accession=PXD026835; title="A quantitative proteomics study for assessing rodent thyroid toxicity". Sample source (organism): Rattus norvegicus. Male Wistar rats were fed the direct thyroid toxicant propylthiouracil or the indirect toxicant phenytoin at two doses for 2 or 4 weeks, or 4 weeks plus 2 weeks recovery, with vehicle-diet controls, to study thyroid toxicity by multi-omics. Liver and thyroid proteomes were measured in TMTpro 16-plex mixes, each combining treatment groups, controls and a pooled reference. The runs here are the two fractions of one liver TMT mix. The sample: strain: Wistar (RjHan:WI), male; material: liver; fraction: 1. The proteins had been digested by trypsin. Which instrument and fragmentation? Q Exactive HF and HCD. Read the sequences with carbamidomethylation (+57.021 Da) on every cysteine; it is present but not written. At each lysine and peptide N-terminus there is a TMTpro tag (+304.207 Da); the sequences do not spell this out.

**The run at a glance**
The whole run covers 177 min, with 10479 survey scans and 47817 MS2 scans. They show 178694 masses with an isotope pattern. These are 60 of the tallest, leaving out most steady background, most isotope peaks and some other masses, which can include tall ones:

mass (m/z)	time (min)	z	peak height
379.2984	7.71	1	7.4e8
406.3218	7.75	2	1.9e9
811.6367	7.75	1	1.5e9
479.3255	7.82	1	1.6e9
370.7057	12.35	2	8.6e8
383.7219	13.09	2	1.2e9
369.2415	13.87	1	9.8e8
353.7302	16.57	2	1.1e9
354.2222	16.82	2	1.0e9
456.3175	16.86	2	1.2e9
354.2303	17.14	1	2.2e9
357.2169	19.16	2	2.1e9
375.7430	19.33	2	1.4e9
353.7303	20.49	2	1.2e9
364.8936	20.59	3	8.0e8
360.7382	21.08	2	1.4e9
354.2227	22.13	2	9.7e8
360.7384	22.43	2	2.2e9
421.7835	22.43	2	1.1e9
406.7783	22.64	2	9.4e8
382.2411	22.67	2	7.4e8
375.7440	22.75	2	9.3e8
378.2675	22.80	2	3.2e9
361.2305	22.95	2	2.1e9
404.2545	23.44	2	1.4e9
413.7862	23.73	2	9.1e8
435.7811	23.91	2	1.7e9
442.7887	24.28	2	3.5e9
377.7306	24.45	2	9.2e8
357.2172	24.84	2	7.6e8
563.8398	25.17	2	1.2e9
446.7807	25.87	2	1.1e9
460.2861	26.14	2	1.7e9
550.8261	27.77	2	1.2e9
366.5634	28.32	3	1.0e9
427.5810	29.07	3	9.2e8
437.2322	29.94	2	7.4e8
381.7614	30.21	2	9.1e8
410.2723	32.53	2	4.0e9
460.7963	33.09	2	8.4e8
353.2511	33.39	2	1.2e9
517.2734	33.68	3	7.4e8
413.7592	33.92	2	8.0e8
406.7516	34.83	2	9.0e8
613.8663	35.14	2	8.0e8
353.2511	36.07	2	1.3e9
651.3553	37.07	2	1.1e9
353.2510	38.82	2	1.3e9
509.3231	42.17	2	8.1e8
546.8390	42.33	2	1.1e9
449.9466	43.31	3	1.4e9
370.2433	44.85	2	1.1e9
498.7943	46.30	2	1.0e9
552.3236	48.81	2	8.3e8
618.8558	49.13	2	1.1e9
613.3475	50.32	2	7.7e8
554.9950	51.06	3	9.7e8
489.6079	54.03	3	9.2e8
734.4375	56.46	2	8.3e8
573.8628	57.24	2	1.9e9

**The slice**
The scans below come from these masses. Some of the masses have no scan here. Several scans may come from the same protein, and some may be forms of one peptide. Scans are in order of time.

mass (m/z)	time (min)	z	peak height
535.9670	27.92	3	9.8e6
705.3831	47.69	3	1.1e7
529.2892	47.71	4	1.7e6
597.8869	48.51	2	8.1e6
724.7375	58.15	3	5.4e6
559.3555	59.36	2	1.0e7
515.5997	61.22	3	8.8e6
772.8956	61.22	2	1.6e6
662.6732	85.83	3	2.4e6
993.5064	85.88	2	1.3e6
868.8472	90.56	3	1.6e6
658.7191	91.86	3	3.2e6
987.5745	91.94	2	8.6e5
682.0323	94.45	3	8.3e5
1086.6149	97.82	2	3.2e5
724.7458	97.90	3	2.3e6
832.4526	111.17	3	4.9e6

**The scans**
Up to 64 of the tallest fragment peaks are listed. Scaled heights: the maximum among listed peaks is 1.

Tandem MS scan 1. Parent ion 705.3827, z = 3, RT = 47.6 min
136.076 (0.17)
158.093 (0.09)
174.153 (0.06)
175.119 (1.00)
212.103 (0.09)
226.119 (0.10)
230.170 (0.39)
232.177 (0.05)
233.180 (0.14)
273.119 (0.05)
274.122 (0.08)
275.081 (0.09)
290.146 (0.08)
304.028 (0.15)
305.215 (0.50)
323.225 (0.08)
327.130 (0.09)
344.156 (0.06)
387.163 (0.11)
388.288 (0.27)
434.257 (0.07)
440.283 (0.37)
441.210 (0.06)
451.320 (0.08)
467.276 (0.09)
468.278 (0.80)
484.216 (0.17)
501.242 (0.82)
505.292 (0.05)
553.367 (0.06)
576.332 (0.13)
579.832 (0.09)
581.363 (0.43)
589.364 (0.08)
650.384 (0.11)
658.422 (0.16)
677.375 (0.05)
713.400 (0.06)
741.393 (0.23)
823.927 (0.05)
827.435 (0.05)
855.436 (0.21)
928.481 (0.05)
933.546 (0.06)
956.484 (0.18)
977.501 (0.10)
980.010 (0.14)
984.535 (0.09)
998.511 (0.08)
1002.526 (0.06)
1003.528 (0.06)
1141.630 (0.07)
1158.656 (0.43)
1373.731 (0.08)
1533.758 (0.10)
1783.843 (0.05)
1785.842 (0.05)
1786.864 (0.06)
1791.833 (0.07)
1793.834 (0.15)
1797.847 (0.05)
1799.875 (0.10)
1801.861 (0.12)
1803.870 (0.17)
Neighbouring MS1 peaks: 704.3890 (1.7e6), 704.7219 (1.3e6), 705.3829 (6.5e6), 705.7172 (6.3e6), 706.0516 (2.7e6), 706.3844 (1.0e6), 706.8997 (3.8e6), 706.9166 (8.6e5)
Best match: YLCNTPQKPNDR (0.99)
Protein: Long-chain fatty acid transport protein 2 (Slc27a2, P97524)
Identified fragments:
136.076 (0.17) <immonium Y>
158.093 (0.09) <y1-NH3>
174.153 (0.06) <n/a>
175.119 (1.00) <y1>
212.103 (0.09) <internal-PN>
226.119 (0.10) <internal-PQ>
230.170 (0.39) <n/a>
232.177 (0.05) <n/a>
233.180 (0.14) <n/a>
273.119 (0.05) <y2-NH3>
274.122 (0.08) <internal-LC>
275.081 (0.09) <internal-CN>
290.146 (0.08) <y2>
304.028 (0.15) <n/a>
305.215 (0.50) <cleaved tag>
323.225 (0.08) <n/a>
327.130 (0.09) <internal-PND>
344.156 (0.06) <n/a>
387.163 (0.11) <y3-NH3>
388.288 (0.27) <n/a>
434.257 (0.07) <n/a>
440.283 (0.37) <a1>
441.210 (0.06) <internal-NTPQ>
451.320 (0.08) <n/a>
467.276 (0.09) <y5 2+>
468.278 (0.80) <b1>
484.216 (0.17) <y4-NH3>
501.242 (0.82) <y4>
505.292 (0.05) <n/a>
553.367 (0.06) <a2>
576.332 (0.13) <n/a>
579.832 (0.09) <y7 2+>
581.363 (0.43) <b2>
589.364 (0.08) <n/a>
650.384 (0.11) <n/a>
658.422 (0.16) <internal-PQK>
677.375 (0.05) <n/a>
713.400 (0.06) <a3>
741.393 (0.23) <b3>
823.927 (0.05) <y11 2+>
827.435 (0.05) <n/a>
855.436 (0.21) <b4>
928.481 (0.05) <n/a>
933.546 (0.06) <y5>
956.484 (0.18) <b5>
977.501 (0.10) <n/a>
980.010 (0.14) <n/a>
984.535 (0.09) <n/a>
998.511 (0.08) <n/a>
1002.526 (0.06) <n/a>
1003.528 (0.06) <n/a>
1141.630 (0.07) <y7-NH3>
1158.656 (0.43) <y7>
1373.731 (0.08) <n/a>
1533.758 (0.10) <n/a>
1783.843 (0.05) <n/a>
1785.842 (0.05) <n/a>
1786.864 (0.06) <n/a>
1791.833 (0.07) <n/a>
1793.834 (0.15) <n/a>
1797.847 (0.05) <n/a>
1799.875 (0.10) <n/a>
1801.861 (0.12) <n/a>
1803.870 (0.17) <n/a>

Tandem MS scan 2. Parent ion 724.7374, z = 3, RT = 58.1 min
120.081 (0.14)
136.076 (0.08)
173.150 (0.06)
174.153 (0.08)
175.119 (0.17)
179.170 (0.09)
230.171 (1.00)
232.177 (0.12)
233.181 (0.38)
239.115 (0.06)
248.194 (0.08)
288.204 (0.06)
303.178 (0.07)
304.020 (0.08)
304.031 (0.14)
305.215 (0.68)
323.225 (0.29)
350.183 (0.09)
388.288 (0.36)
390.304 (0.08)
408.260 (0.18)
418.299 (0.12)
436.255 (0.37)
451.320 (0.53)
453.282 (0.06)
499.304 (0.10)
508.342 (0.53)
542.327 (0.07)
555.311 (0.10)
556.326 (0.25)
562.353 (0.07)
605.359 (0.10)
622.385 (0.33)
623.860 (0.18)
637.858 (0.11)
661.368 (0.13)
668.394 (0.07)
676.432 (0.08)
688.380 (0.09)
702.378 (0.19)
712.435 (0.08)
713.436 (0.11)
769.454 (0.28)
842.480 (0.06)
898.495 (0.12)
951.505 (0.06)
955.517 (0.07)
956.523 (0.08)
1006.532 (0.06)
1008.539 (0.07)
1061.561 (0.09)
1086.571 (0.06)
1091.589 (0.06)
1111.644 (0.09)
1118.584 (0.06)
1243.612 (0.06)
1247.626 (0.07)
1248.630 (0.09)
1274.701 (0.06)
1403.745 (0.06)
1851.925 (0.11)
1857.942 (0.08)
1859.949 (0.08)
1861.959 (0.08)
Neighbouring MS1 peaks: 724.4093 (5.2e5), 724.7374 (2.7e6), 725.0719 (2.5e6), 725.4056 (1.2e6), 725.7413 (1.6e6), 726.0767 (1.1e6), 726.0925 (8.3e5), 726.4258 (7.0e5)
Best match: MKENYEFNGK (0.99)
Protein: Long-chain fatty acid transport protein 2 (Slc27a2, P97524)
Identified fragments:
120.081 (0.14) <immonium F>
136.076 (0.08) <immonium Y>
173.150 (0.06) <n/a>
174.153 (0.08) <n/a>
175.119 (0.17) <n/a>
179.170 (0.09) <n/a>
230.171 (1.00) <n/a>
232.177 (0.12) <n/a>
233.181 (0.38) <n/a>
239.115 (0.06) <n/a>
248.194 (0.08) <n/a>
288.204 (0.06) <n/a>
303.178 (0.07) <n/a>
304.020 (0.08) <n/a>
304.031 (0.14) <n/a>
305.215 (0.68) <cleaved tag>
323.225 (0.29) <n/a>
350.183 (0.09) <n/a>
388.288 (0.36) <n/a>
390.304 (0.08) <n/a>
408.260 (0.18) <a1>
418.299 (0.12) <n/a>
436.255 (0.37) <b1>
451.320 (0.53) <y1>
453.282 (0.06) <n/a>
499.304 (0.10) <b3 2+>
508.342 (0.53) <y2>
542.327 (0.07) <n/a>
555.311 (0.10) <n/a>
556.326 (0.25) <b4 2+>
562.353 (0.07) <n/a>
605.359 (0.10) <y3-NH3>
622.385 (0.33) <y3>
623.860 (0.18) <n/a>
637.858 (0.11) <b5 2+>
661.368 (0.13) <n/a>
668.394 (0.07) <n/a>
676.432 (0.08) <n/a>
688.380 (0.09) <n/a>
702.378 (0.19) <b6 2+>
712.435 (0.08) <n/a>
713.436 (0.11) <n/a>
769.454 (0.28) <y4>
842.480 (0.06) <n/a>
898.495 (0.12) <y5>
951.505 (0.06) <n/a>
955.517 (0.07) <n/a>
956.523 (0.08) <n/a>
1006.532 (0.06) <n/a>
1008.539 (0.07) <n/a>
1061.561 (0.09) <y6>
1086.571 (0.06) <n/a>
1091.589 (0.06) <n/a>
1111.644 (0.09) <b4>
1118.584 (0.06) <n/a>
1243.612 (0.06) <n/a>
1247.626 (0.07) <n/a>
1248.630 (0.09) <n/a>
1274.701 (0.06) <b5>
1403.745 (0.06) <b6>
1851.925 (0.11) <n/a>
1857.942 (0.08) <n/a>
1859.949 (0.08) <n/a>
1861.959 (0.08) <n/a>

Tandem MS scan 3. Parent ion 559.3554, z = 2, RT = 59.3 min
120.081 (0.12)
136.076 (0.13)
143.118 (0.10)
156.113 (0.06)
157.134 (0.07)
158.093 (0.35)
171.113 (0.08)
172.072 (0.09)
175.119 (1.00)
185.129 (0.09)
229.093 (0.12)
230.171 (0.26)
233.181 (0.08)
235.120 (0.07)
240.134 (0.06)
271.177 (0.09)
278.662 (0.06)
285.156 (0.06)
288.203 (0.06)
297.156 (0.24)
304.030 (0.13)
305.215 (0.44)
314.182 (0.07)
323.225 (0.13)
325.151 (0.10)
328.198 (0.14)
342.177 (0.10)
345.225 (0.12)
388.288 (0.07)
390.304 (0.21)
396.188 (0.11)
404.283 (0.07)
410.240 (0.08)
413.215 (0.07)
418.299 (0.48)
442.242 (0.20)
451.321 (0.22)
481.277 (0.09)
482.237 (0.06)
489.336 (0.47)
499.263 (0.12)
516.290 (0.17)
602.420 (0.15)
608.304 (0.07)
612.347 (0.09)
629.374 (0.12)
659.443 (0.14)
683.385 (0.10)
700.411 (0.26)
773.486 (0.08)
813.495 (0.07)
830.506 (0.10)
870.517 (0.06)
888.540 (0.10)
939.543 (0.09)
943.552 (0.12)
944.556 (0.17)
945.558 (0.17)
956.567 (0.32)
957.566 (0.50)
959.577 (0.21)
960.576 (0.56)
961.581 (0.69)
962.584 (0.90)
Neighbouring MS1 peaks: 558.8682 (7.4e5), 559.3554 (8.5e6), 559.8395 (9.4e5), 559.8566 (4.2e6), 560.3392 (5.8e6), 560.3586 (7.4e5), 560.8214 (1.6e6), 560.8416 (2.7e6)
Best match: IALGNGLR (0.99)
Protein: Long-chain fatty acid transport protein 2 (Slc27a2, P97524)
Identified fragments:
120.081 (0.12) <n/a>
136.076 (0.13) <n/a>
143.118 (0.10) <n/a>
156.113 (0.06) <n/a>
157.134 (0.07) <n/a>
158.093 (0.35) <y1-NH3>
171.113 (0.08) <n/a>
172.072 (0.09) <n/a>
175.119 (1.00) <y1>
185.129 (0.09) <n/a>
229.093 (0.12) <internal-GNG>
230.171 (0.26) <n/a>
233.181 (0.08) <n/a>
235.120 (0.07) <n/a>
240.134 (0.06) <n/a>
271.177 (0.09) <y2-NH3>
278.662 (0.06) <n/a>
285.156 (0.06) <internal-LGN>
288.203 (0.06) <y2>
297.156 (0.24) <n/a>
304.030 (0.13) <n/a>
305.215 (0.44) <cleaved tag>
314.182 (0.07) <n/a>
323.225 (0.13) <n/a>
325.151 (0.10) <n/a>
328.198 (0.14) <y3-NH3>
342.177 (0.10) <internal-LGNG>
345.225 (0.12) <y3>
388.288 (0.07) <n/a>
390.304 (0.21) <a1>
396.188 (0.11) <n/a>
404.283 (0.07) <n/a>
410.240 (0.08) <n/a>
413.215 (0.07) <n/a>
418.299 (0.48) <b1>
442.242 (0.20) <y4-NH3>
451.321 (0.22) <n/a>
481.277 (0.09) <n/a>
482.237 (0.06) <n/a>
489.336 (0.47) <b2>
499.263 (0.12) <y5-NH3>
516.290 (0.17) <y5>
602.420 (0.15) <b3>
608.304 (0.07) <n/a>
612.347 (0.09) <y6-NH3>
629.374 (0.12) <y6>
659.443 (0.14) <b4>
683.385 (0.10) <y7-NH3>
700.411 (0.26) <y7>
773.486 (0.08) <b5>
813.495 (0.07) <n/a>
830.506 (0.10) <b6>
870.517 (0.06) <n/a>
888.540 (0.10) <n/a>
939.543 (0.09) <n/a>
943.552 (0.12) <n/a>
944.556 (0.17) <n/a>
945.558 (0.17) <n/a>
956.567 (0.32) <n/a>
957.566 (0.50) <n/a>
959.577 (0.21) <n/a>
960.576 (0.56) <n/a>
961.581 (0.69) <n/a>
962.584 (0.90) <n/a>

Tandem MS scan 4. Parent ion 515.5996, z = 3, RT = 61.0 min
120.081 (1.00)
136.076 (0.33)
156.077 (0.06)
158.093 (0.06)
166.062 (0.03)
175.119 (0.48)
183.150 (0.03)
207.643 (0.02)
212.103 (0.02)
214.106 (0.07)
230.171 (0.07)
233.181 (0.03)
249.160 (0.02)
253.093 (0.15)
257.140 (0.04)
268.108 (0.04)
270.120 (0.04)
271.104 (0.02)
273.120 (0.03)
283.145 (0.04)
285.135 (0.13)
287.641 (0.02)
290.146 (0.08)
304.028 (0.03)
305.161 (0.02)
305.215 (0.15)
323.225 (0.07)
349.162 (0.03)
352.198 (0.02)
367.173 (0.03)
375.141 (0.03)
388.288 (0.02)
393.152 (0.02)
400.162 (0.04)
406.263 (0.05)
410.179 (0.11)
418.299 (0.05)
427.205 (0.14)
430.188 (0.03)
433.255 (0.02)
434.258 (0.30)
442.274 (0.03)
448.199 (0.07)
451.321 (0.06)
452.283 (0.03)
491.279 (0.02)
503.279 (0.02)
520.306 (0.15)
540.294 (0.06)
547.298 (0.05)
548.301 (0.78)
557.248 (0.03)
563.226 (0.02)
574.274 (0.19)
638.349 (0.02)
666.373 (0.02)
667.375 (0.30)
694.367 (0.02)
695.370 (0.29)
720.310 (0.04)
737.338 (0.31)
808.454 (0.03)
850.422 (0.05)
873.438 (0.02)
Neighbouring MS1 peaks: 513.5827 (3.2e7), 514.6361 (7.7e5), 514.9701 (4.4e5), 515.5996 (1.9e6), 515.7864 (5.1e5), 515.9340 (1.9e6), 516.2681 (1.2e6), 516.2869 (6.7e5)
Best match: ENFIYFHDR (0.99)
Protein: Long-chain fatty acid transport protein 2 (Slc27a2, P97524)
Identified fragments:
120.081 (1.00) <immonium F>
136.076 (0.33) <immonium Y>
156.077 (0.06) <n/a>
158.093 (0.06) <y1-NH3>
166.062 (0.03) <n/a>
175.119 (0.48) <y1>
183.150 (0.03) <n/a>
207.643 (0.02) <n/a>
212.103 (0.02) <n/a>
214.106 (0.07) <y3 2+>
230.171 (0.07) <n/a>
233.181 (0.03) <n/a>
249.160 (0.02) <n/a>
253.093 (0.15) <internal-HD>
257.140 (0.04) <internal-FH-CO>
268.108 (0.04) <n/a>
270.120 (0.04) <n/a>
271.104 (0.02) <n/a>
273.120 (0.03) <y2-NH3>
283.145 (0.04) <n/a>
285.135 (0.13) <internal-FH>
287.641 (0.02) <y4 2+>
290.146 (0.08) <y2>
304.028 (0.03) <n/a>
305.161 (0.02) <n/a>
305.215 (0.15) <cleaved tag>
323.225 (0.07) <n/a>
349.162 (0.03) <n/a>
352.198 (0.02) <n/a>
367.173 (0.03) <n/a>
375.141 (0.03) <n/a>
388.288 (0.02) <n/a>
393.152 (0.02) <n/a>
400.162 (0.04) <internal-FHD>
406.263 (0.05) <a1>
410.179 (0.11) <y3-NH3>
418.299 (0.05) <n/a>
427.205 (0.14) <y3>
430.188 (0.03) <n/a>
433.255 (0.02) <n/a>
434.258 (0.30) <b1>
442.274 (0.03) <n/a>
448.199 (0.07) <internal-YFH>
451.321 (0.06) <n/a>
452.283 (0.03) <n/a>
491.279 (0.02) <n/a>
503.279 (0.02) <n/a>
520.306 (0.15) <a2>
540.294 (0.06) <n/a>
547.298 (0.05) <n/a>
548.301 (0.78) <b2>
557.248 (0.03) <y4-NH3>
563.226 (0.02) <internal-YFHD>
574.274 (0.19) <y4>
638.349 (0.02) <n/a>
666.373 (0.02) <n/a>
667.375 (0.30) <a3>
694.367 (0.02) <n/a>
695.370 (0.29) <b3>
720.310 (0.04) <y5-NH3>
737.338 (0.31) <y5>
808.454 (0.03) <b4>
850.422 (0.05) <y6>
873.438 (0.02) <n/a>

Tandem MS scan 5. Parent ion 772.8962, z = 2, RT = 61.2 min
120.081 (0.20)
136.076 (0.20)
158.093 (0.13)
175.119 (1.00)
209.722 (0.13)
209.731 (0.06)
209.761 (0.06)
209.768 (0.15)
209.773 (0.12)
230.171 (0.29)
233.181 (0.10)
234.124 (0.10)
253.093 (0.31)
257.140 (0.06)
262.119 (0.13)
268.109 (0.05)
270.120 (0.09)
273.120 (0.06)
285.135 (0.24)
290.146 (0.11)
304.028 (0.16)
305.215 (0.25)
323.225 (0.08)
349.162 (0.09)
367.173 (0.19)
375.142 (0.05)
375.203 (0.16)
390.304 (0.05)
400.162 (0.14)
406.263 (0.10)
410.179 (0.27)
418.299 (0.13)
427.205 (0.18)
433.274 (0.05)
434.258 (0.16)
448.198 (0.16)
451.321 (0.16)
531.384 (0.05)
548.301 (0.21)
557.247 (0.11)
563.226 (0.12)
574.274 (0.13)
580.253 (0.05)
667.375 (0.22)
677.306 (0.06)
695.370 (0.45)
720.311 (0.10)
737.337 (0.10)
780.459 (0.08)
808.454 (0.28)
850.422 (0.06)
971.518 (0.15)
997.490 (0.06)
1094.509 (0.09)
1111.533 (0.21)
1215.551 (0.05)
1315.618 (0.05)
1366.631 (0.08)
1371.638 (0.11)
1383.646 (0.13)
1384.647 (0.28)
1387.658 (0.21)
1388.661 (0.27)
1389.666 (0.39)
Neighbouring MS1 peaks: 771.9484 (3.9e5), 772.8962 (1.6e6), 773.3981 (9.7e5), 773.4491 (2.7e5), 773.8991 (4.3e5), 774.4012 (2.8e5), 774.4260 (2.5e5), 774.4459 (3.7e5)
Same neutral mass as scan 4, in a different charge state and at about the same time. Shared peaks include that scan's b3, b4, y1, y2, y3, y4, y5 and y6.
Best match: ENFIYFHDR (0.99)
Protein: Long-chain fatty acid transport protein 2 (Slc27a2, P97524)
Identified fragments:
120.081 (0.20) <immonium F>
136.076 (0.20) <immonium Y>
158.093 (0.13) <y1-NH3>
175.119 (1.00) <y1>
209.722 (0.13) <n/a>
209.731 (0.06) <n/a>
209.761 (0.06) <n/a>
209.768 (0.15) <n/a>
209.773 (0.12) <n/a>
230.171 (0.29) <n/a>
233.181 (0.10) <n/a>
234.124 (0.10) <internal-NF-CO>
253.093 (0.31) <internal-HD>
257.140 (0.06) <internal-FH-CO>
262.119 (0.13) <internal-NF>
268.109 (0.05) <n/a>
270.120 (0.09) <n/a>
273.120 (0.06) <y2-NH3>
285.135 (0.24) <internal-FH>
290.146 (0.11) <y2>
304.028 (0.16) <n/a>
305.215 (0.25) <cleaved tag>
323.225 (0.08) <n/a>
349.162 (0.09) <n/a>
367.173 (0.19) <n/a>
375.142 (0.05) <n/a>
375.203 (0.16) <internal-NFI>
390.304 (0.05) <n/a>
400.162 (0.14) <internal-FHD>
406.263 (0.10) <a1>
410.179 (0.27) <y3-NH3>
418.299 (0.13) <n/a>
427.205 (0.18) <y3>
433.274 (0.05) <n/a>
434.258 (0.16) <b1>
448.198 (0.16) <internal-YFH>
451.321 (0.16) <n/a>
531.384 (0.05) <n/a>
548.301 (0.21) <b2>
557.247 (0.11) <y4-NH3>
563.226 (0.12) <internal-YFHD>
574.274 (0.13) <y4>
580.253 (0.05) <n/a>
667.375 (0.22) <a3>
677.306 (0.06) <n/a>
695.370 (0.45) <b3>
720.311 (0.10) <y5-NH3>
737.337 (0.10) <y5>
780.459 (0.08) <a4>
808.454 (0.28) <b4>
850.422 (0.06) <y6>
971.518 (0.15) <b5>
997.490 (0.06) <y7>
1094.509 (0.09) <y8-NH3>
1111.533 (0.21) <y8>
1215.551 (0.05) <n/a>
1315.618 (0.05) <n/a>
1366.631 (0.08) <n/a>
1371.638 (0.11) <n/a>
1383.646 (0.13) <n/a>
1384.647 (0.28) <n/a>
1387.658 (0.21) <n/a>
1388.661 (0.27) <n/a>
1389.666 (0.39) <n/a>

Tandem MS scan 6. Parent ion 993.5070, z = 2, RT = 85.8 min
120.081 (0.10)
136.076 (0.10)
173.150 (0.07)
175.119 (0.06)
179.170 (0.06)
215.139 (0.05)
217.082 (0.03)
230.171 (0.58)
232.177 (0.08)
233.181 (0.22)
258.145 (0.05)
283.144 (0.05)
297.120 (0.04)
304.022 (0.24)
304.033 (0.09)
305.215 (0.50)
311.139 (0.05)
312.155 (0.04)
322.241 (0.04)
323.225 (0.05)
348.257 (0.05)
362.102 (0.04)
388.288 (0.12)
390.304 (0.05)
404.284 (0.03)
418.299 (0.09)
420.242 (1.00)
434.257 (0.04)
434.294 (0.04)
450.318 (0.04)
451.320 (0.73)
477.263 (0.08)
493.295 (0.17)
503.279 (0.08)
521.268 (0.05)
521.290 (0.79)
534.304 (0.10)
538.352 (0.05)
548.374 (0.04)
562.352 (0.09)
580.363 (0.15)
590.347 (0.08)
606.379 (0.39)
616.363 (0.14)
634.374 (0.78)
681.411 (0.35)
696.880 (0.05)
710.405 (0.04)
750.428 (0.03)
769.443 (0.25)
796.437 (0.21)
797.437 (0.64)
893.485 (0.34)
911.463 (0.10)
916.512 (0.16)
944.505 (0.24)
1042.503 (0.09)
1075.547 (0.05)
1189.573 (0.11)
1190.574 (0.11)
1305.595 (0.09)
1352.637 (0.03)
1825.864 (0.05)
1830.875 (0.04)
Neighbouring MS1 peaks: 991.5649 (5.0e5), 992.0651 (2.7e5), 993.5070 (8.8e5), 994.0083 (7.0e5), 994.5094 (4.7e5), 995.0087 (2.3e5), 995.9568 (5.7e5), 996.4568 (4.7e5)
Best match: DTLYFMDDTEK (0.99)
Protein: Long-chain fatty acid transport protein 2 (Slc27a2, P97524)
Identified fragments:
120.081 (0.10) <immonium F>
136.076 (0.10) <immonium Y>
173.150 (0.07) <n/a>
175.119 (0.06) <n/a>
179.170 (0.06) <n/a>
215.139 (0.05) <internal-TL>
217.082 (0.03) <internal-DT>
230.171 (0.58) <n/a>
232.177 (0.08) <n/a>
233.181 (0.22) <n/a>
258.145 (0.05) <n/a>
283.144 (0.05) <internal-YF-CO>
297.120 (0.04) <n/a>
304.022 (0.24) <n/a>
304.033 (0.09) <n/a>
305.215 (0.50) <cleaved tag>
311.139 (0.05) <internal-YF>
312.155 (0.04) <n/a>
322.241 (0.04) <n/a>
323.225 (0.05) <n/a>
348.257 (0.05) <n/a>
362.102 (0.04) <internal-MDD>
388.288 (0.12) <n/a>
390.304 (0.05) <n/a>
404.284 (0.03) <n/a>
418.299 (0.09) <n/a>
420.242 (1.00) <b1>
434.257 (0.04) <n/a>
434.294 (0.04) <y1-NH3>
450.318 (0.04) <n/a>
451.320 (0.73) <y1>
477.263 (0.08) <n/a>
493.295 (0.17) <a2>
503.279 (0.08) <b2-H2O>
521.268 (0.05) <n/a>
521.290 (0.79) <b2>
534.304 (0.10) <n/a>
538.352 (0.05) <n/a>
548.374 (0.04) <n/a>
562.352 (0.09) <y2-H2O>
580.363 (0.15) <y2>
590.347 (0.08) <n/a>
606.379 (0.39) <a3>
616.363 (0.14) <b3-H2O>
634.374 (0.78) <b3>
681.411 (0.35) <y3>
696.880 (0.05) <n/a>
710.405 (0.04) <n/a>
750.428 (0.03) <n/a>
769.443 (0.25) <a4>
796.437 (0.21) <y4>
797.437 (0.64) <b4>
893.485 (0.34) <n/a>
911.463 (0.10) <y5>
916.512 (0.16) <a5>
944.505 (0.24) <b5>
1042.503 (0.09) <y6>
1075.547 (0.05) <b6>
1189.573 (0.11) <y7>
1190.574 (0.11) <b7>
1305.595 (0.09) <b8>
1352.637 (0.03) <y8>
1825.864 (0.05) <n/a>
1830.875 (0.04) <n/a>

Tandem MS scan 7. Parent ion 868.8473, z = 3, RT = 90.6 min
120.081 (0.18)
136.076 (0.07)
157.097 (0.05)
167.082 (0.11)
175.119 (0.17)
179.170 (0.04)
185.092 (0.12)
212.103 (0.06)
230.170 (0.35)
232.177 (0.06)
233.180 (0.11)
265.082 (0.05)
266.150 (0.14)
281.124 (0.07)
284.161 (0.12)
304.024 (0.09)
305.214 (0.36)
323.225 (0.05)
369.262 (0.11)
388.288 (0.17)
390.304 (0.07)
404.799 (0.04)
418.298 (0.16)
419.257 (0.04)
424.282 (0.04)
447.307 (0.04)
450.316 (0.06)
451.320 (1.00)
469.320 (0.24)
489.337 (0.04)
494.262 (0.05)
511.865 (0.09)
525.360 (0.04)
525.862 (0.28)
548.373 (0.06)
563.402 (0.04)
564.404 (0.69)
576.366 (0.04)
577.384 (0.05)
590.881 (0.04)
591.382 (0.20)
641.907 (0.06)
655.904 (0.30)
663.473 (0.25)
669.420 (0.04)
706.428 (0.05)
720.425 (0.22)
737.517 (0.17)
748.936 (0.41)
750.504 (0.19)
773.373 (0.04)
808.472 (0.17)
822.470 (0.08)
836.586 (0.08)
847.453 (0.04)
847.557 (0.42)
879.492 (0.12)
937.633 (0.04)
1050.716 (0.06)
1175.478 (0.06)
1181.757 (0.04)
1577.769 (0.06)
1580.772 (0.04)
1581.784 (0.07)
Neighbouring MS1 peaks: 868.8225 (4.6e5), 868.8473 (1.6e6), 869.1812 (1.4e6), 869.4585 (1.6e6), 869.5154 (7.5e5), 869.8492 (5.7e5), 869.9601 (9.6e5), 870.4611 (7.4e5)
Best match: KVTLMEEGFNPSVIK (0.99)
Protein: Long-chain fatty acid transport protein 2 (Slc27a2, P97524)
Identified fragments:
120.081 (0.18) <immonium F>
136.076 (0.07) <n/a>
157.097 (0.05) <internal-PS-CO>
167.082 (0.11) <internal-PS-H2O>
175.119 (0.17) <n/a>
179.170 (0.04) <n/a>
185.092 (0.12) <internal-PS>
212.103 (0.06) <internal-NP>
230.170 (0.35) <n/a>
232.177 (0.06) <n/a>
233.180 (0.11) <n/a>
265.082 (0.05) <n/a>
266.150 (0.14) <internal-PSV-H2O>
281.124 (0.07) <n/a>
284.161 (0.12) <internal-PSV>
304.024 (0.09) <n/a>
305.214 (0.36) <cleaved tag>
323.225 (0.05) <n/a>
369.262 (0.11) <b1 2+>
388.288 (0.17) <n/a>
390.304 (0.07) <n/a>
404.799 (0.04) <n/a>
418.298 (0.16) <n/a>
419.257 (0.04) <n/a>
424.282 (0.04) <y5 2+>
447.307 (0.04) <n/a>
450.316 (0.06) <n/a>
451.320 (1.00) <y1>
469.320 (0.24) <b3 2+>
489.337 (0.04) <n/a>
494.262 (0.05) <n/a>
511.865 (0.09) <n/a>
525.360 (0.04) <n/a>
525.862 (0.28) <b4 2+>
548.373 (0.06) <n/a>
563.402 (0.04) <n/a>
564.404 (0.69) <y2>
576.366 (0.04) <n/a>
577.384 (0.05) <n/a>
590.881 (0.04) <n/a>
591.382 (0.20) <b5 2+>
641.907 (0.06) <n/a>
655.904 (0.30) <b6 2+>
663.473 (0.25) <y3>
669.420 (0.04) <n/a>
706.428 (0.05) <n/a>
720.425 (0.22) <b7 2+>
737.517 (0.17) <b1>
748.936 (0.41) <b8 2+>
750.504 (0.19) <y4>
773.373 (0.04) <n/a>
808.472 (0.17) <n/a>
822.470 (0.08) <b9 2+>
836.586 (0.08) <b2>
847.453 (0.04) <n/a>
847.557 (0.42) <y5>
879.492 (0.12) <b10 2+>
937.633 (0.04) <b3>
1050.716 (0.06) <b4>
1175.478 (0.06) <n/a>
1181.757 (0.04) <b5>
1577.769 (0.06) <n/a>
1580.772 (0.04) <n/a>
1581.784 (0.07) <n/a>

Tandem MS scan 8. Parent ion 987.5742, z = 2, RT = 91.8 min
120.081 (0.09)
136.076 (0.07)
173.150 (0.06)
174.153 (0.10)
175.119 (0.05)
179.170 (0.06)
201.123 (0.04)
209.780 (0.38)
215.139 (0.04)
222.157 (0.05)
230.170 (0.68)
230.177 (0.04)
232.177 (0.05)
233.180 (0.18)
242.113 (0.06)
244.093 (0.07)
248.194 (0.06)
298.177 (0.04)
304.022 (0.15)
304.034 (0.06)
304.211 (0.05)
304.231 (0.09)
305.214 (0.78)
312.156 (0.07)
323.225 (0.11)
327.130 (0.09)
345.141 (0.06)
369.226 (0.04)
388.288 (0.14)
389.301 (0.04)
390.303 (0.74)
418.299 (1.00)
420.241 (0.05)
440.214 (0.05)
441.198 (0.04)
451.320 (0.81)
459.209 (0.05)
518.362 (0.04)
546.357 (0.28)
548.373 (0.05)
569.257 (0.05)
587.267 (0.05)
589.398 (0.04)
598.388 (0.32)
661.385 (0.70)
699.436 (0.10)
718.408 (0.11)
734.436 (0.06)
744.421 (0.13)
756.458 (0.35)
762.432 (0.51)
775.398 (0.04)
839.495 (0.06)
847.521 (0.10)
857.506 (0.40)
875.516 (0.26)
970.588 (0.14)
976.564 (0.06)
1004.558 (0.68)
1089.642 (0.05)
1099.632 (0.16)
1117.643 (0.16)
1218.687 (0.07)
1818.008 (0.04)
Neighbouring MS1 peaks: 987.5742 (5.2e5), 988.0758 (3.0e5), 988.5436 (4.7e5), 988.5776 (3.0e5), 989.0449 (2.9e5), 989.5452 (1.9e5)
Best match: IQDTIEITGTFK (0.99)
Protein: Long-chain fatty acid transport protein 2 (Slc27a2, P97524)
Identified fragments:
120.081 (0.09) <immonium F>
136.076 (0.07) <n/a>
173.150 (0.06) <n/a>
174.153 (0.10) <n/a>
175.119 (0.05) <n/a>
179.170 (0.06) <n/a>
201.123 (0.04) <n/a>
209.780 (0.38) <n/a>
215.139 (0.04) <internal-TI>
222.157 (0.05) <n/a>
230.170 (0.68) <n/a>
230.177 (0.04) <n/a>
232.177 (0.05) <n/a>
233.180 (0.18) <n/a>
242.113 (0.06) <n/a>
244.093 (0.07) <internal-QD>
248.194 (0.06) <n/a>
298.177 (0.04) <n/a>
304.022 (0.15) <n/a>
304.034 (0.06) <n/a>
304.211 (0.05) <n/a>
304.231 (0.09) <n/a>
305.214 (0.78) <cleaved tag>
312.156 (0.07) <n/a>
323.225 (0.11) <n/a>
327.130 (0.09) <internal-QDT-H2O>
345.141 (0.06) <internal-QDT>
369.226 (0.04) <n/a>
388.288 (0.14) <n/a>
389.301 (0.04) <n/a>
390.303 (0.74) <a1>
418.299 (1.00) <b1>
420.241 (0.05) <n/a>
440.214 (0.05) <n/a>
441.198 (0.04) <n/a>
451.320 (0.81) <y1>
459.209 (0.05) <internal-DTIE>
518.362 (0.04) <a2>
546.357 (0.28) <b2>
548.373 (0.05) <n/a>
569.257 (0.05) <n/a>
587.267 (0.05) <n/a>
589.398 (0.04) <n/a>
598.388 (0.32) <y2>
661.385 (0.70) <b3>
699.436 (0.10) <y3>
718.408 (0.11) <n/a>
734.436 (0.06) <a4>
744.421 (0.13) <b4-H2O>
756.458 (0.35) <y4>
762.432 (0.51) <b4>
775.398 (0.04) <n/a>
839.495 (0.06) <y5-H2O>
847.521 (0.10) <a5>
857.506 (0.40) <y5>
875.516 (0.26) <b5>
970.588 (0.14) <y6>
976.564 (0.06) <a6>
1004.558 (0.68) <b6>
1089.642 (0.05) <a7>
1099.632 (0.16) <y7>
1117.643 (0.16) <b7>
1218.687 (0.07) <b8>
1818.008 (0.04) <n/a>

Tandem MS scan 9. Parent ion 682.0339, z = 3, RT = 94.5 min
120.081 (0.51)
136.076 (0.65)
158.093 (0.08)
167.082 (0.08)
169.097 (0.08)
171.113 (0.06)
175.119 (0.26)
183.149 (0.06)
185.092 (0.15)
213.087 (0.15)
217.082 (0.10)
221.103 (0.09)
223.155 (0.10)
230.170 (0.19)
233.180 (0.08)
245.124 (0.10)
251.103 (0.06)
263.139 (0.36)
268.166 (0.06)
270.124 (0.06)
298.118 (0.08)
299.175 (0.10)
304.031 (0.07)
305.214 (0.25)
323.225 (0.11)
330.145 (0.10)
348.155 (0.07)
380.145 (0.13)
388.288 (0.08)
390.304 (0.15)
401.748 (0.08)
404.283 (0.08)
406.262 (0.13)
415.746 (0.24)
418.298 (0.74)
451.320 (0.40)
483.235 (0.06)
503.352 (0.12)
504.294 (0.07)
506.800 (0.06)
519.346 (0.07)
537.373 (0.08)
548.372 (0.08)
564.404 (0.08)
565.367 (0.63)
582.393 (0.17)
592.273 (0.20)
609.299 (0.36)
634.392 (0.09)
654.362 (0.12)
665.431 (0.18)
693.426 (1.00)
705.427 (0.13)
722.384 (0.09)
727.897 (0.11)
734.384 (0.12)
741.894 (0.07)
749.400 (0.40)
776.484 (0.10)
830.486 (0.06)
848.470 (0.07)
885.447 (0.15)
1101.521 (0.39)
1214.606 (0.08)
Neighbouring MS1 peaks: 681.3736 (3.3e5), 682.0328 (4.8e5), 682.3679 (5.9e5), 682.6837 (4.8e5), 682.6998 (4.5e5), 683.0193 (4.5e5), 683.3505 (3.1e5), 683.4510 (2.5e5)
Best match: LFQHISEYLPSYSR (0.99)
Protein: Long-chain fatty acid transport protein 2 (Slc27a2, P97524)
Identified fragments:
120.081 (0.51) <immonium F>
136.076 (0.65) <immonium Y>
158.093 (0.08) <y1-NH3>
167.082 (0.08) <internal-PS-H2O>
169.097 (0.08) <n/a>
171.113 (0.06) <n/a>
175.119 (0.26) <y1>
183.149 (0.06) <n/a>
185.092 (0.15) <internal-PS>
213.087 (0.15) <n/a>
217.082 (0.10) <internal-SE>
221.103 (0.09) <n/a>
223.155 (0.10) <n/a>
230.170 (0.19) <n/a>
233.180 (0.08) <n/a>
245.124 (0.10) <y2-NH3>
251.103 (0.06) <internal-SY>
263.139 (0.36) <n/a>
268.166 (0.06) <n/a>
270.124 (0.06) <n/a>
298.118 (0.08) <n/a>
299.175 (0.10) <n/a>
304.031 (0.07) <n/a>
305.214 (0.25) <cleaved tag>
323.225 (0.11) <n/a>
330.145 (0.10) <internal-PSY-H2O>
348.155 (0.07) <internal-PSY>
380.145 (0.13) <internal-SEY>
388.288 (0.08) <n/a>
390.304 (0.15) <a1>
401.748 (0.08) <n/a>
404.283 (0.08) <n/a>
406.262 (0.13) <n/a>
415.746 (0.24) <b4 2+>
418.298 (0.74) <b1>
451.320 (0.40) <n/a>
483.235 (0.06) <n/a>
503.352 (0.12) <n/a>
504.294 (0.07) <n/a>
506.800 (0.06) <b6-H2O 2+>
519.346 (0.07) <n/a>
537.373 (0.08) <a2>
548.372 (0.08) <n/a>
564.404 (0.08) <n/a>
565.367 (0.63) <b2>
582.393 (0.17) <n/a>
592.273 (0.20) <y5-NH3>
609.299 (0.36) <y5>
634.392 (0.09) <n/a>
654.362 (0.12) <n/a>
665.431 (0.18) <a3>
693.426 (1.00) <b3>
705.427 (0.13) <n/a>
722.384 (0.09) <y6>
727.897 (0.11) <n/a>
734.384 (0.12) <n/a>
741.894 (0.07) <n/a>
749.400 (0.40) <n/a>
776.484 (0.10) <n/a>
830.486 (0.06) <b4>
848.470 (0.07) <n/a>
885.447 (0.15) <y7>
1101.521 (0.39) <y9>
1214.606 (0.08) <y10>

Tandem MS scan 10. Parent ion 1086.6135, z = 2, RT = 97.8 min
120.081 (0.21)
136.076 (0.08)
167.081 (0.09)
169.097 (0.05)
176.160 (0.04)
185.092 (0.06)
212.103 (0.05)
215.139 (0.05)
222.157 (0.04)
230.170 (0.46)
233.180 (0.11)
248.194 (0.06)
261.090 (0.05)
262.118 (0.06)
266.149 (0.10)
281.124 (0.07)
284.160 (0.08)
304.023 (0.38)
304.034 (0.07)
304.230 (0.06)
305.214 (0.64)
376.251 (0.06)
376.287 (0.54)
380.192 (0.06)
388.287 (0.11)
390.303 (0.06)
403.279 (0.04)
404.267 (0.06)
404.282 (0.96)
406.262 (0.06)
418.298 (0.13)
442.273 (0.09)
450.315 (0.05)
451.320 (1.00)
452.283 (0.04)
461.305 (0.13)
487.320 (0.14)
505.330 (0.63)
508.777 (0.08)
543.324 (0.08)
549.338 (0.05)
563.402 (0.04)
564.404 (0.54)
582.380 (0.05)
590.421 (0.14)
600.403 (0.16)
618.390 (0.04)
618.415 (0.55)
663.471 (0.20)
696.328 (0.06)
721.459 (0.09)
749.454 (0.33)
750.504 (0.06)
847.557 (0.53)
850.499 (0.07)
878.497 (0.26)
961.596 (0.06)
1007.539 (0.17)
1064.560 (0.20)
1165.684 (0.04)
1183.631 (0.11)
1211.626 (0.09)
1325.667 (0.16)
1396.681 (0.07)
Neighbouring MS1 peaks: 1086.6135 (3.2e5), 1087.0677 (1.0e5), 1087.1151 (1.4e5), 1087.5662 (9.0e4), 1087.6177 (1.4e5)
Relative to scan 7, the neutral mass is about 432.31 Da lighter. The peaks in common include that scan's y1, y2, y3, y4 and y5. Shifted by that mass: scan 7's b2 to 404.282 (b1 here), b3 to 505.330 (b2 here), b4 to 618.415 (b3 here), b5 to 749.454 (b4 here).
Best match: VTLMEEGFNPSVIK (0.99)
Protein: Long-chain fatty acid transport protein 2 (Slc27a2, P97524)
Identified fragments:
120.081 (0.21) <immonium F>
136.076 (0.08) <n/a>
167.081 (0.09) <internal-PS-H2O>
169.097 (0.05) <n/a>
176.160 (0.04) <n/a>
185.092 (0.06) <internal-PS>
212.103 (0.05) <internal-NP>
215.139 (0.05) <internal-TL>
222.157 (0.04) <n/a>
230.170 (0.46) <n/a>
233.180 (0.11) <n/a>
248.194 (0.06) <n/a>
261.090 (0.05) <internal-ME>
262.118 (0.06) <internal-FN>
266.149 (0.10) <internal-PSV-H2O>
281.124 (0.07) <n/a>
284.160 (0.08) <internal-PSV>
304.023 (0.38) <n/a>
304.034 (0.07) <n/a>
304.230 (0.06) <n/a>
305.214 (0.64) <cleaved tag>
376.251 (0.06) <n/a>
376.287 (0.54) <a1>
380.192 (0.06) <n/a>
388.287 (0.11) <n/a>
390.303 (0.06) <n/a>
403.279 (0.04) <n/a>
404.267 (0.06) <n/a>
404.282 (0.96) <b1>
406.262 (0.06) <n/a>
418.298 (0.13) <n/a>
442.273 (0.09) <n/a>
450.315 (0.05) <n/a>
451.320 (1.00) <y1>
452.283 (0.04) <n/a>
461.305 (0.13) <n/a>
487.320 (0.14) <b2-H2O>
505.330 (0.63) <b2>
508.777 (0.08) <n/a>
543.324 (0.08) <n/a>
549.338 (0.05) <n/a>
563.402 (0.04) <n/a>
564.404 (0.54) <y2>
582.380 (0.05) <n/a>
590.421 (0.14) <a3>
600.403 (0.16) <b3-H2O>
618.390 (0.04) <n/a>
618.415 (0.55) <b3>
663.471 (0.20) <y3>
696.328 (0.06) <n/a>
721.459 (0.09) <a4>
749.454 (0.33) <b4>
750.504 (0.06) <y4>
847.557 (0.53) <y5>
850.499 (0.07) <a5>
878.497 (0.26) <b5>
961.596 (0.06) <y6>
1007.539 (0.17) <b6>
1064.560 (0.20) <b7>
1165.684 (0.04) <y8>
1183.631 (0.11) <a8>
1211.626 (0.09) <b8>
1325.667 (0.16) <b9>
1396.681 (0.07) <n/a>

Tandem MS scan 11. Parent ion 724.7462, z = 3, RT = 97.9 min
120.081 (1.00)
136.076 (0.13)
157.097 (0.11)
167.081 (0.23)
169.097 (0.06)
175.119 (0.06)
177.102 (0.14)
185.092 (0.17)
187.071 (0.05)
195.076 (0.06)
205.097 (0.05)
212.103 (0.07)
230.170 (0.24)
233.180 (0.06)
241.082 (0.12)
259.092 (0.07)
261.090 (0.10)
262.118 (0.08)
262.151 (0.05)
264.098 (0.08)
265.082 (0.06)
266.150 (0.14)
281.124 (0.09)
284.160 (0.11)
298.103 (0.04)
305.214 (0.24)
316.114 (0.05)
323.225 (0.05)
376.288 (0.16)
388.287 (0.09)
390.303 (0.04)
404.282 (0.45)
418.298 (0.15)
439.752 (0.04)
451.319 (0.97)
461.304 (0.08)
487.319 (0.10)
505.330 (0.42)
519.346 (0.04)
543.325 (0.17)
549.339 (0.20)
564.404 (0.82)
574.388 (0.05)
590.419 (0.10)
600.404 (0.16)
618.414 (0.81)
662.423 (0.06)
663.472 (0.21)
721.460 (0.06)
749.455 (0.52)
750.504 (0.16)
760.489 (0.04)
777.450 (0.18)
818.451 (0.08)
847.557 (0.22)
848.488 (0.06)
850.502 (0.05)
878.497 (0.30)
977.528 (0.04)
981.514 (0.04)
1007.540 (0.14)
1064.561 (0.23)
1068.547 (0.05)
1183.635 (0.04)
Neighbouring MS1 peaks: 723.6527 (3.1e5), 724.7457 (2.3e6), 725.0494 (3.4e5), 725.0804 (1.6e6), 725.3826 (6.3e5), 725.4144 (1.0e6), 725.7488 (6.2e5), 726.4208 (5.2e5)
Same neutral mass as scan 10, at another charge and at about the same time. Shared peaks include that scan's b5, b6, b7, y1, y2, y3, y4 and y5.
Best match: VTLMEEGFNPSVIK (0.99)
Protein: Long-chain fatty acid transport protein 2 (Slc27a2, P97524)
Identified fragments:
120.081 (1.00) <immonium F>
136.076 (0.13) <n/a>
157.097 (0.11) <internal-PS-CO>
167.081 (0.23) <internal-PS-H2O>
169.097 (0.06) <n/a>
175.119 (0.06) <n/a>
177.102 (0.14) <internal-GF-CO>
185.092 (0.17) <internal-PS>
187.071 (0.05) <internal-EG>
195.076 (0.06) <n/a>
205.097 (0.05) <internal-GF>
212.103 (0.07) <internal-NP>
230.170 (0.24) <n/a>
233.180 (0.06) <n/a>
241.082 (0.12) <internal-EE-H2O>
259.092 (0.07) <internal-EE>
261.090 (0.10) <internal-ME>
262.118 (0.08) <internal-FN>
262.151 (0.05) <n/a>
264.098 (0.08) <n/a>
265.082 (0.06) <n/a>
266.150 (0.14) <internal-PSV-H2O>
281.124 (0.09) <n/a>
284.160 (0.11) <internal-PSV>
298.103 (0.04) <internal-EEG-H2O>
305.214 (0.24) <cleaved tag>
316.114 (0.05) <internal-EEG>
323.225 (0.05) <n/a>
376.288 (0.16) <a1>
388.287 (0.09) <n/a>
390.303 (0.04) <n/a>
404.282 (0.45) <b1>
418.298 (0.15) <n/a>
439.752 (0.04) <n/a>
451.319 (0.97) <y1>
461.304 (0.08) <n/a>
487.319 (0.10) <b2-H2O>
505.330 (0.42) <b2>
519.346 (0.04) <n/a>
543.325 (0.17) <n/a>
549.339 (0.20) <n/a>
564.404 (0.82) <y2>
574.388 (0.05) <n/a>
590.419 (0.10) <a3>
600.404 (0.16) <b3-H2O>
618.414 (0.81) <b3>
662.423 (0.06) <n/a>
663.472 (0.21) <y3>
721.460 (0.06) <a4>
749.455 (0.52) <b4>
750.504 (0.16) <y4>
760.489 (0.04) <n/a>
777.450 (0.18) <n/a>
818.451 (0.08) <n/a>
847.557 (0.22) <y5>
848.488 (0.06) <n/a>
850.502 (0.05) <a5>
878.497 (0.30) <b5>
977.528 (0.04) <n/a>
981.514 (0.04) <n/a>
1007.540 (0.14) <b6>
1064.561 (0.23) <b7>
1068.547 (0.05) <n/a>
1183.635 (0.04) <n/a>

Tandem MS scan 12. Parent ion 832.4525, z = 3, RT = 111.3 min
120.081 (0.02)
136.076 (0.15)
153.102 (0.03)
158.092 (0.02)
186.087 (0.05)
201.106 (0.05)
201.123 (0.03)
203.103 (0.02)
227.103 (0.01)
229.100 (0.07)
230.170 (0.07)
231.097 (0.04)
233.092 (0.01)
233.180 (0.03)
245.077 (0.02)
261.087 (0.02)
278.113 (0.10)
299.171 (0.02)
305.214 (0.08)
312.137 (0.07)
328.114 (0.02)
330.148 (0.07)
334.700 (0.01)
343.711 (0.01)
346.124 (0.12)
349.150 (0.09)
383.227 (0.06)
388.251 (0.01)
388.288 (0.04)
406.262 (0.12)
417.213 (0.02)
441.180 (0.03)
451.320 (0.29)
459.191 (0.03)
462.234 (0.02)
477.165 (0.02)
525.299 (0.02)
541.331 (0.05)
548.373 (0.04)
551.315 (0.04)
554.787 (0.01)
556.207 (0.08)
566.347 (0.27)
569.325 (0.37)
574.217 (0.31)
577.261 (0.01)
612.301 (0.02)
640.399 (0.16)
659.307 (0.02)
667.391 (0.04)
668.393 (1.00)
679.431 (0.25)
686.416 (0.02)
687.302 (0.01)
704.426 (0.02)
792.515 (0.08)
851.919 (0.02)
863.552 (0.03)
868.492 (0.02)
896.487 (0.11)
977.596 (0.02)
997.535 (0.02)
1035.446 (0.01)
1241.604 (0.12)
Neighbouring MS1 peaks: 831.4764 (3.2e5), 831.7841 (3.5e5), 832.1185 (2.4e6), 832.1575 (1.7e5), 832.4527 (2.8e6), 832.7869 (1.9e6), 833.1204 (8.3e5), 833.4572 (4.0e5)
Best match: TYVPMTEDIYNAIIDK at M+1 (0.99)
Protein: Long-chain fatty acid transport protein 2 (Slc27a2, P97524)
Identified fragments:
120.081 (0.02) <n/a>
136.076 (0.15) <immonium Y>
153.102 (0.03) <n/a>
158.092 (0.02) <internal-NA-CO>
186.087 (0.05) <internal-NA>
201.106 (0.05) <internal-PM-CO>
201.123 (0.03) <n/a>
203.103 (0.02) <internal-TE-CO>
227.103 (0.01) <n/a>
229.100 (0.07) <internal-PM>
230.170 (0.07) <n/a>
231.097 (0.04) <internal-TE>
233.092 (0.01) <n/a>
233.180 (0.03) <n/a>
245.077 (0.02) <internal-ED>
261.087 (0.02) <n/a>
278.113 (0.10) <internal-YN>
299.171 (0.02) <internal-NAI>
305.214 (0.08) <cleaved tag>
312.137 (0.07) <internal-PMT-H2O>
328.114 (0.02) <internal-TED-H2O>
330.148 (0.07) <internal-PMT>
334.700 (0.01) <n/a>
343.711 (0.01) <n/a>
346.124 (0.12) <internal-TED>
349.150 (0.09) <internal-YNA>
383.227 (0.06) <n/a>
388.251 (0.01) <y4-NH3 2+>
388.288 (0.04) <n/a>
406.262 (0.12) <b1>
417.213 (0.02) <n/a>
441.180 (0.03) <n/a>
451.320 (0.29) <y1>
459.191 (0.03) <internal-PMTE>
462.234 (0.02) <internal-IYNA>
477.165 (0.02) <internal-MTED>
525.299 (0.02) <n/a>
541.331 (0.05) <a2>
548.373 (0.04) <n/a>
551.315 (0.04) <b2-H2O>
554.787 (0.01) <n/a>
556.207 (0.08) <n/a>
566.347 (0.27) <y2>
569.325 (0.37) <b2>
574.217 (0.31) <internal-PMTED>
577.261 (0.01) <n/a>
612.301 (0.02) <n/a>
640.399 (0.16) <a3>
659.307 (0.02) <n/a>
667.391 (0.04) <n/a>
668.393 (1.00) <b3>
679.431 (0.25) <y3>
686.416 (0.02) <n/a>
687.302 (0.01) <internal-PMTEDI>
704.426 (0.02) <n/a>
792.515 (0.08) <y4>
851.919 (0.02) <n/a>
863.552 (0.03) <y5>
868.492 (0.02) <a5>
896.487 (0.11) <b5>
977.596 (0.02) <y6>
997.535 (0.02) <b6>
1035.446 (0.01) <n/a>
1241.604 (0.12) <b8>

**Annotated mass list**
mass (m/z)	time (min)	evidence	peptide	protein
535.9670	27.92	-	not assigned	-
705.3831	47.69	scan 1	YLCNTPQKPNDR	Slc27a2
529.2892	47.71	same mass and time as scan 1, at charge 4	YLCNTPQKPNDR	Slc27a2
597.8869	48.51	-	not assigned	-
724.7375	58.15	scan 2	MKENYEFNGK	Slc27a2
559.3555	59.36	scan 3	IALGNGLR	Slc27a2
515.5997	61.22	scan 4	ENFIYFHDR	Slc27a2
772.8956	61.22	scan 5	ENFIYFHDR	Slc27a2
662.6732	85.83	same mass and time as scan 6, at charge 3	DTLYFMDDTEK	Slc27a2
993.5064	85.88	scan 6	DTLYFMDDTEK	Slc27a2
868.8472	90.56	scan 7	KVTLMEEGFNPSVIK	Slc27a2
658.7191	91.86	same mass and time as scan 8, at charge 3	IQDTIEITGTFK	Slc27a2
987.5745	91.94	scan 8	IQDTIEITGTFK	Slc27a2
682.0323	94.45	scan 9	LFQHISEYLPSYSR	Slc27a2
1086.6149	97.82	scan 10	VTLMEEGFNPSVIK	Slc27a2
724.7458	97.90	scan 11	VTLMEEGFNPSVIK	Slc27a2
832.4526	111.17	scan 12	TYVPMTEDIYNAIIDK at M+1	Slc27a2

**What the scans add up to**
- Scans 1, 2, 3, 4, 5, 6, 7, 8, 9, 10, 11 and 12: 10 peptides of Long-chain fatty acid transport protein 2 (Slc27a2, P97524). These scans cover residues 318-329, 335-342, 472-480, 531-540, 542-555, 561-572 and 575-616 of its 620 residues.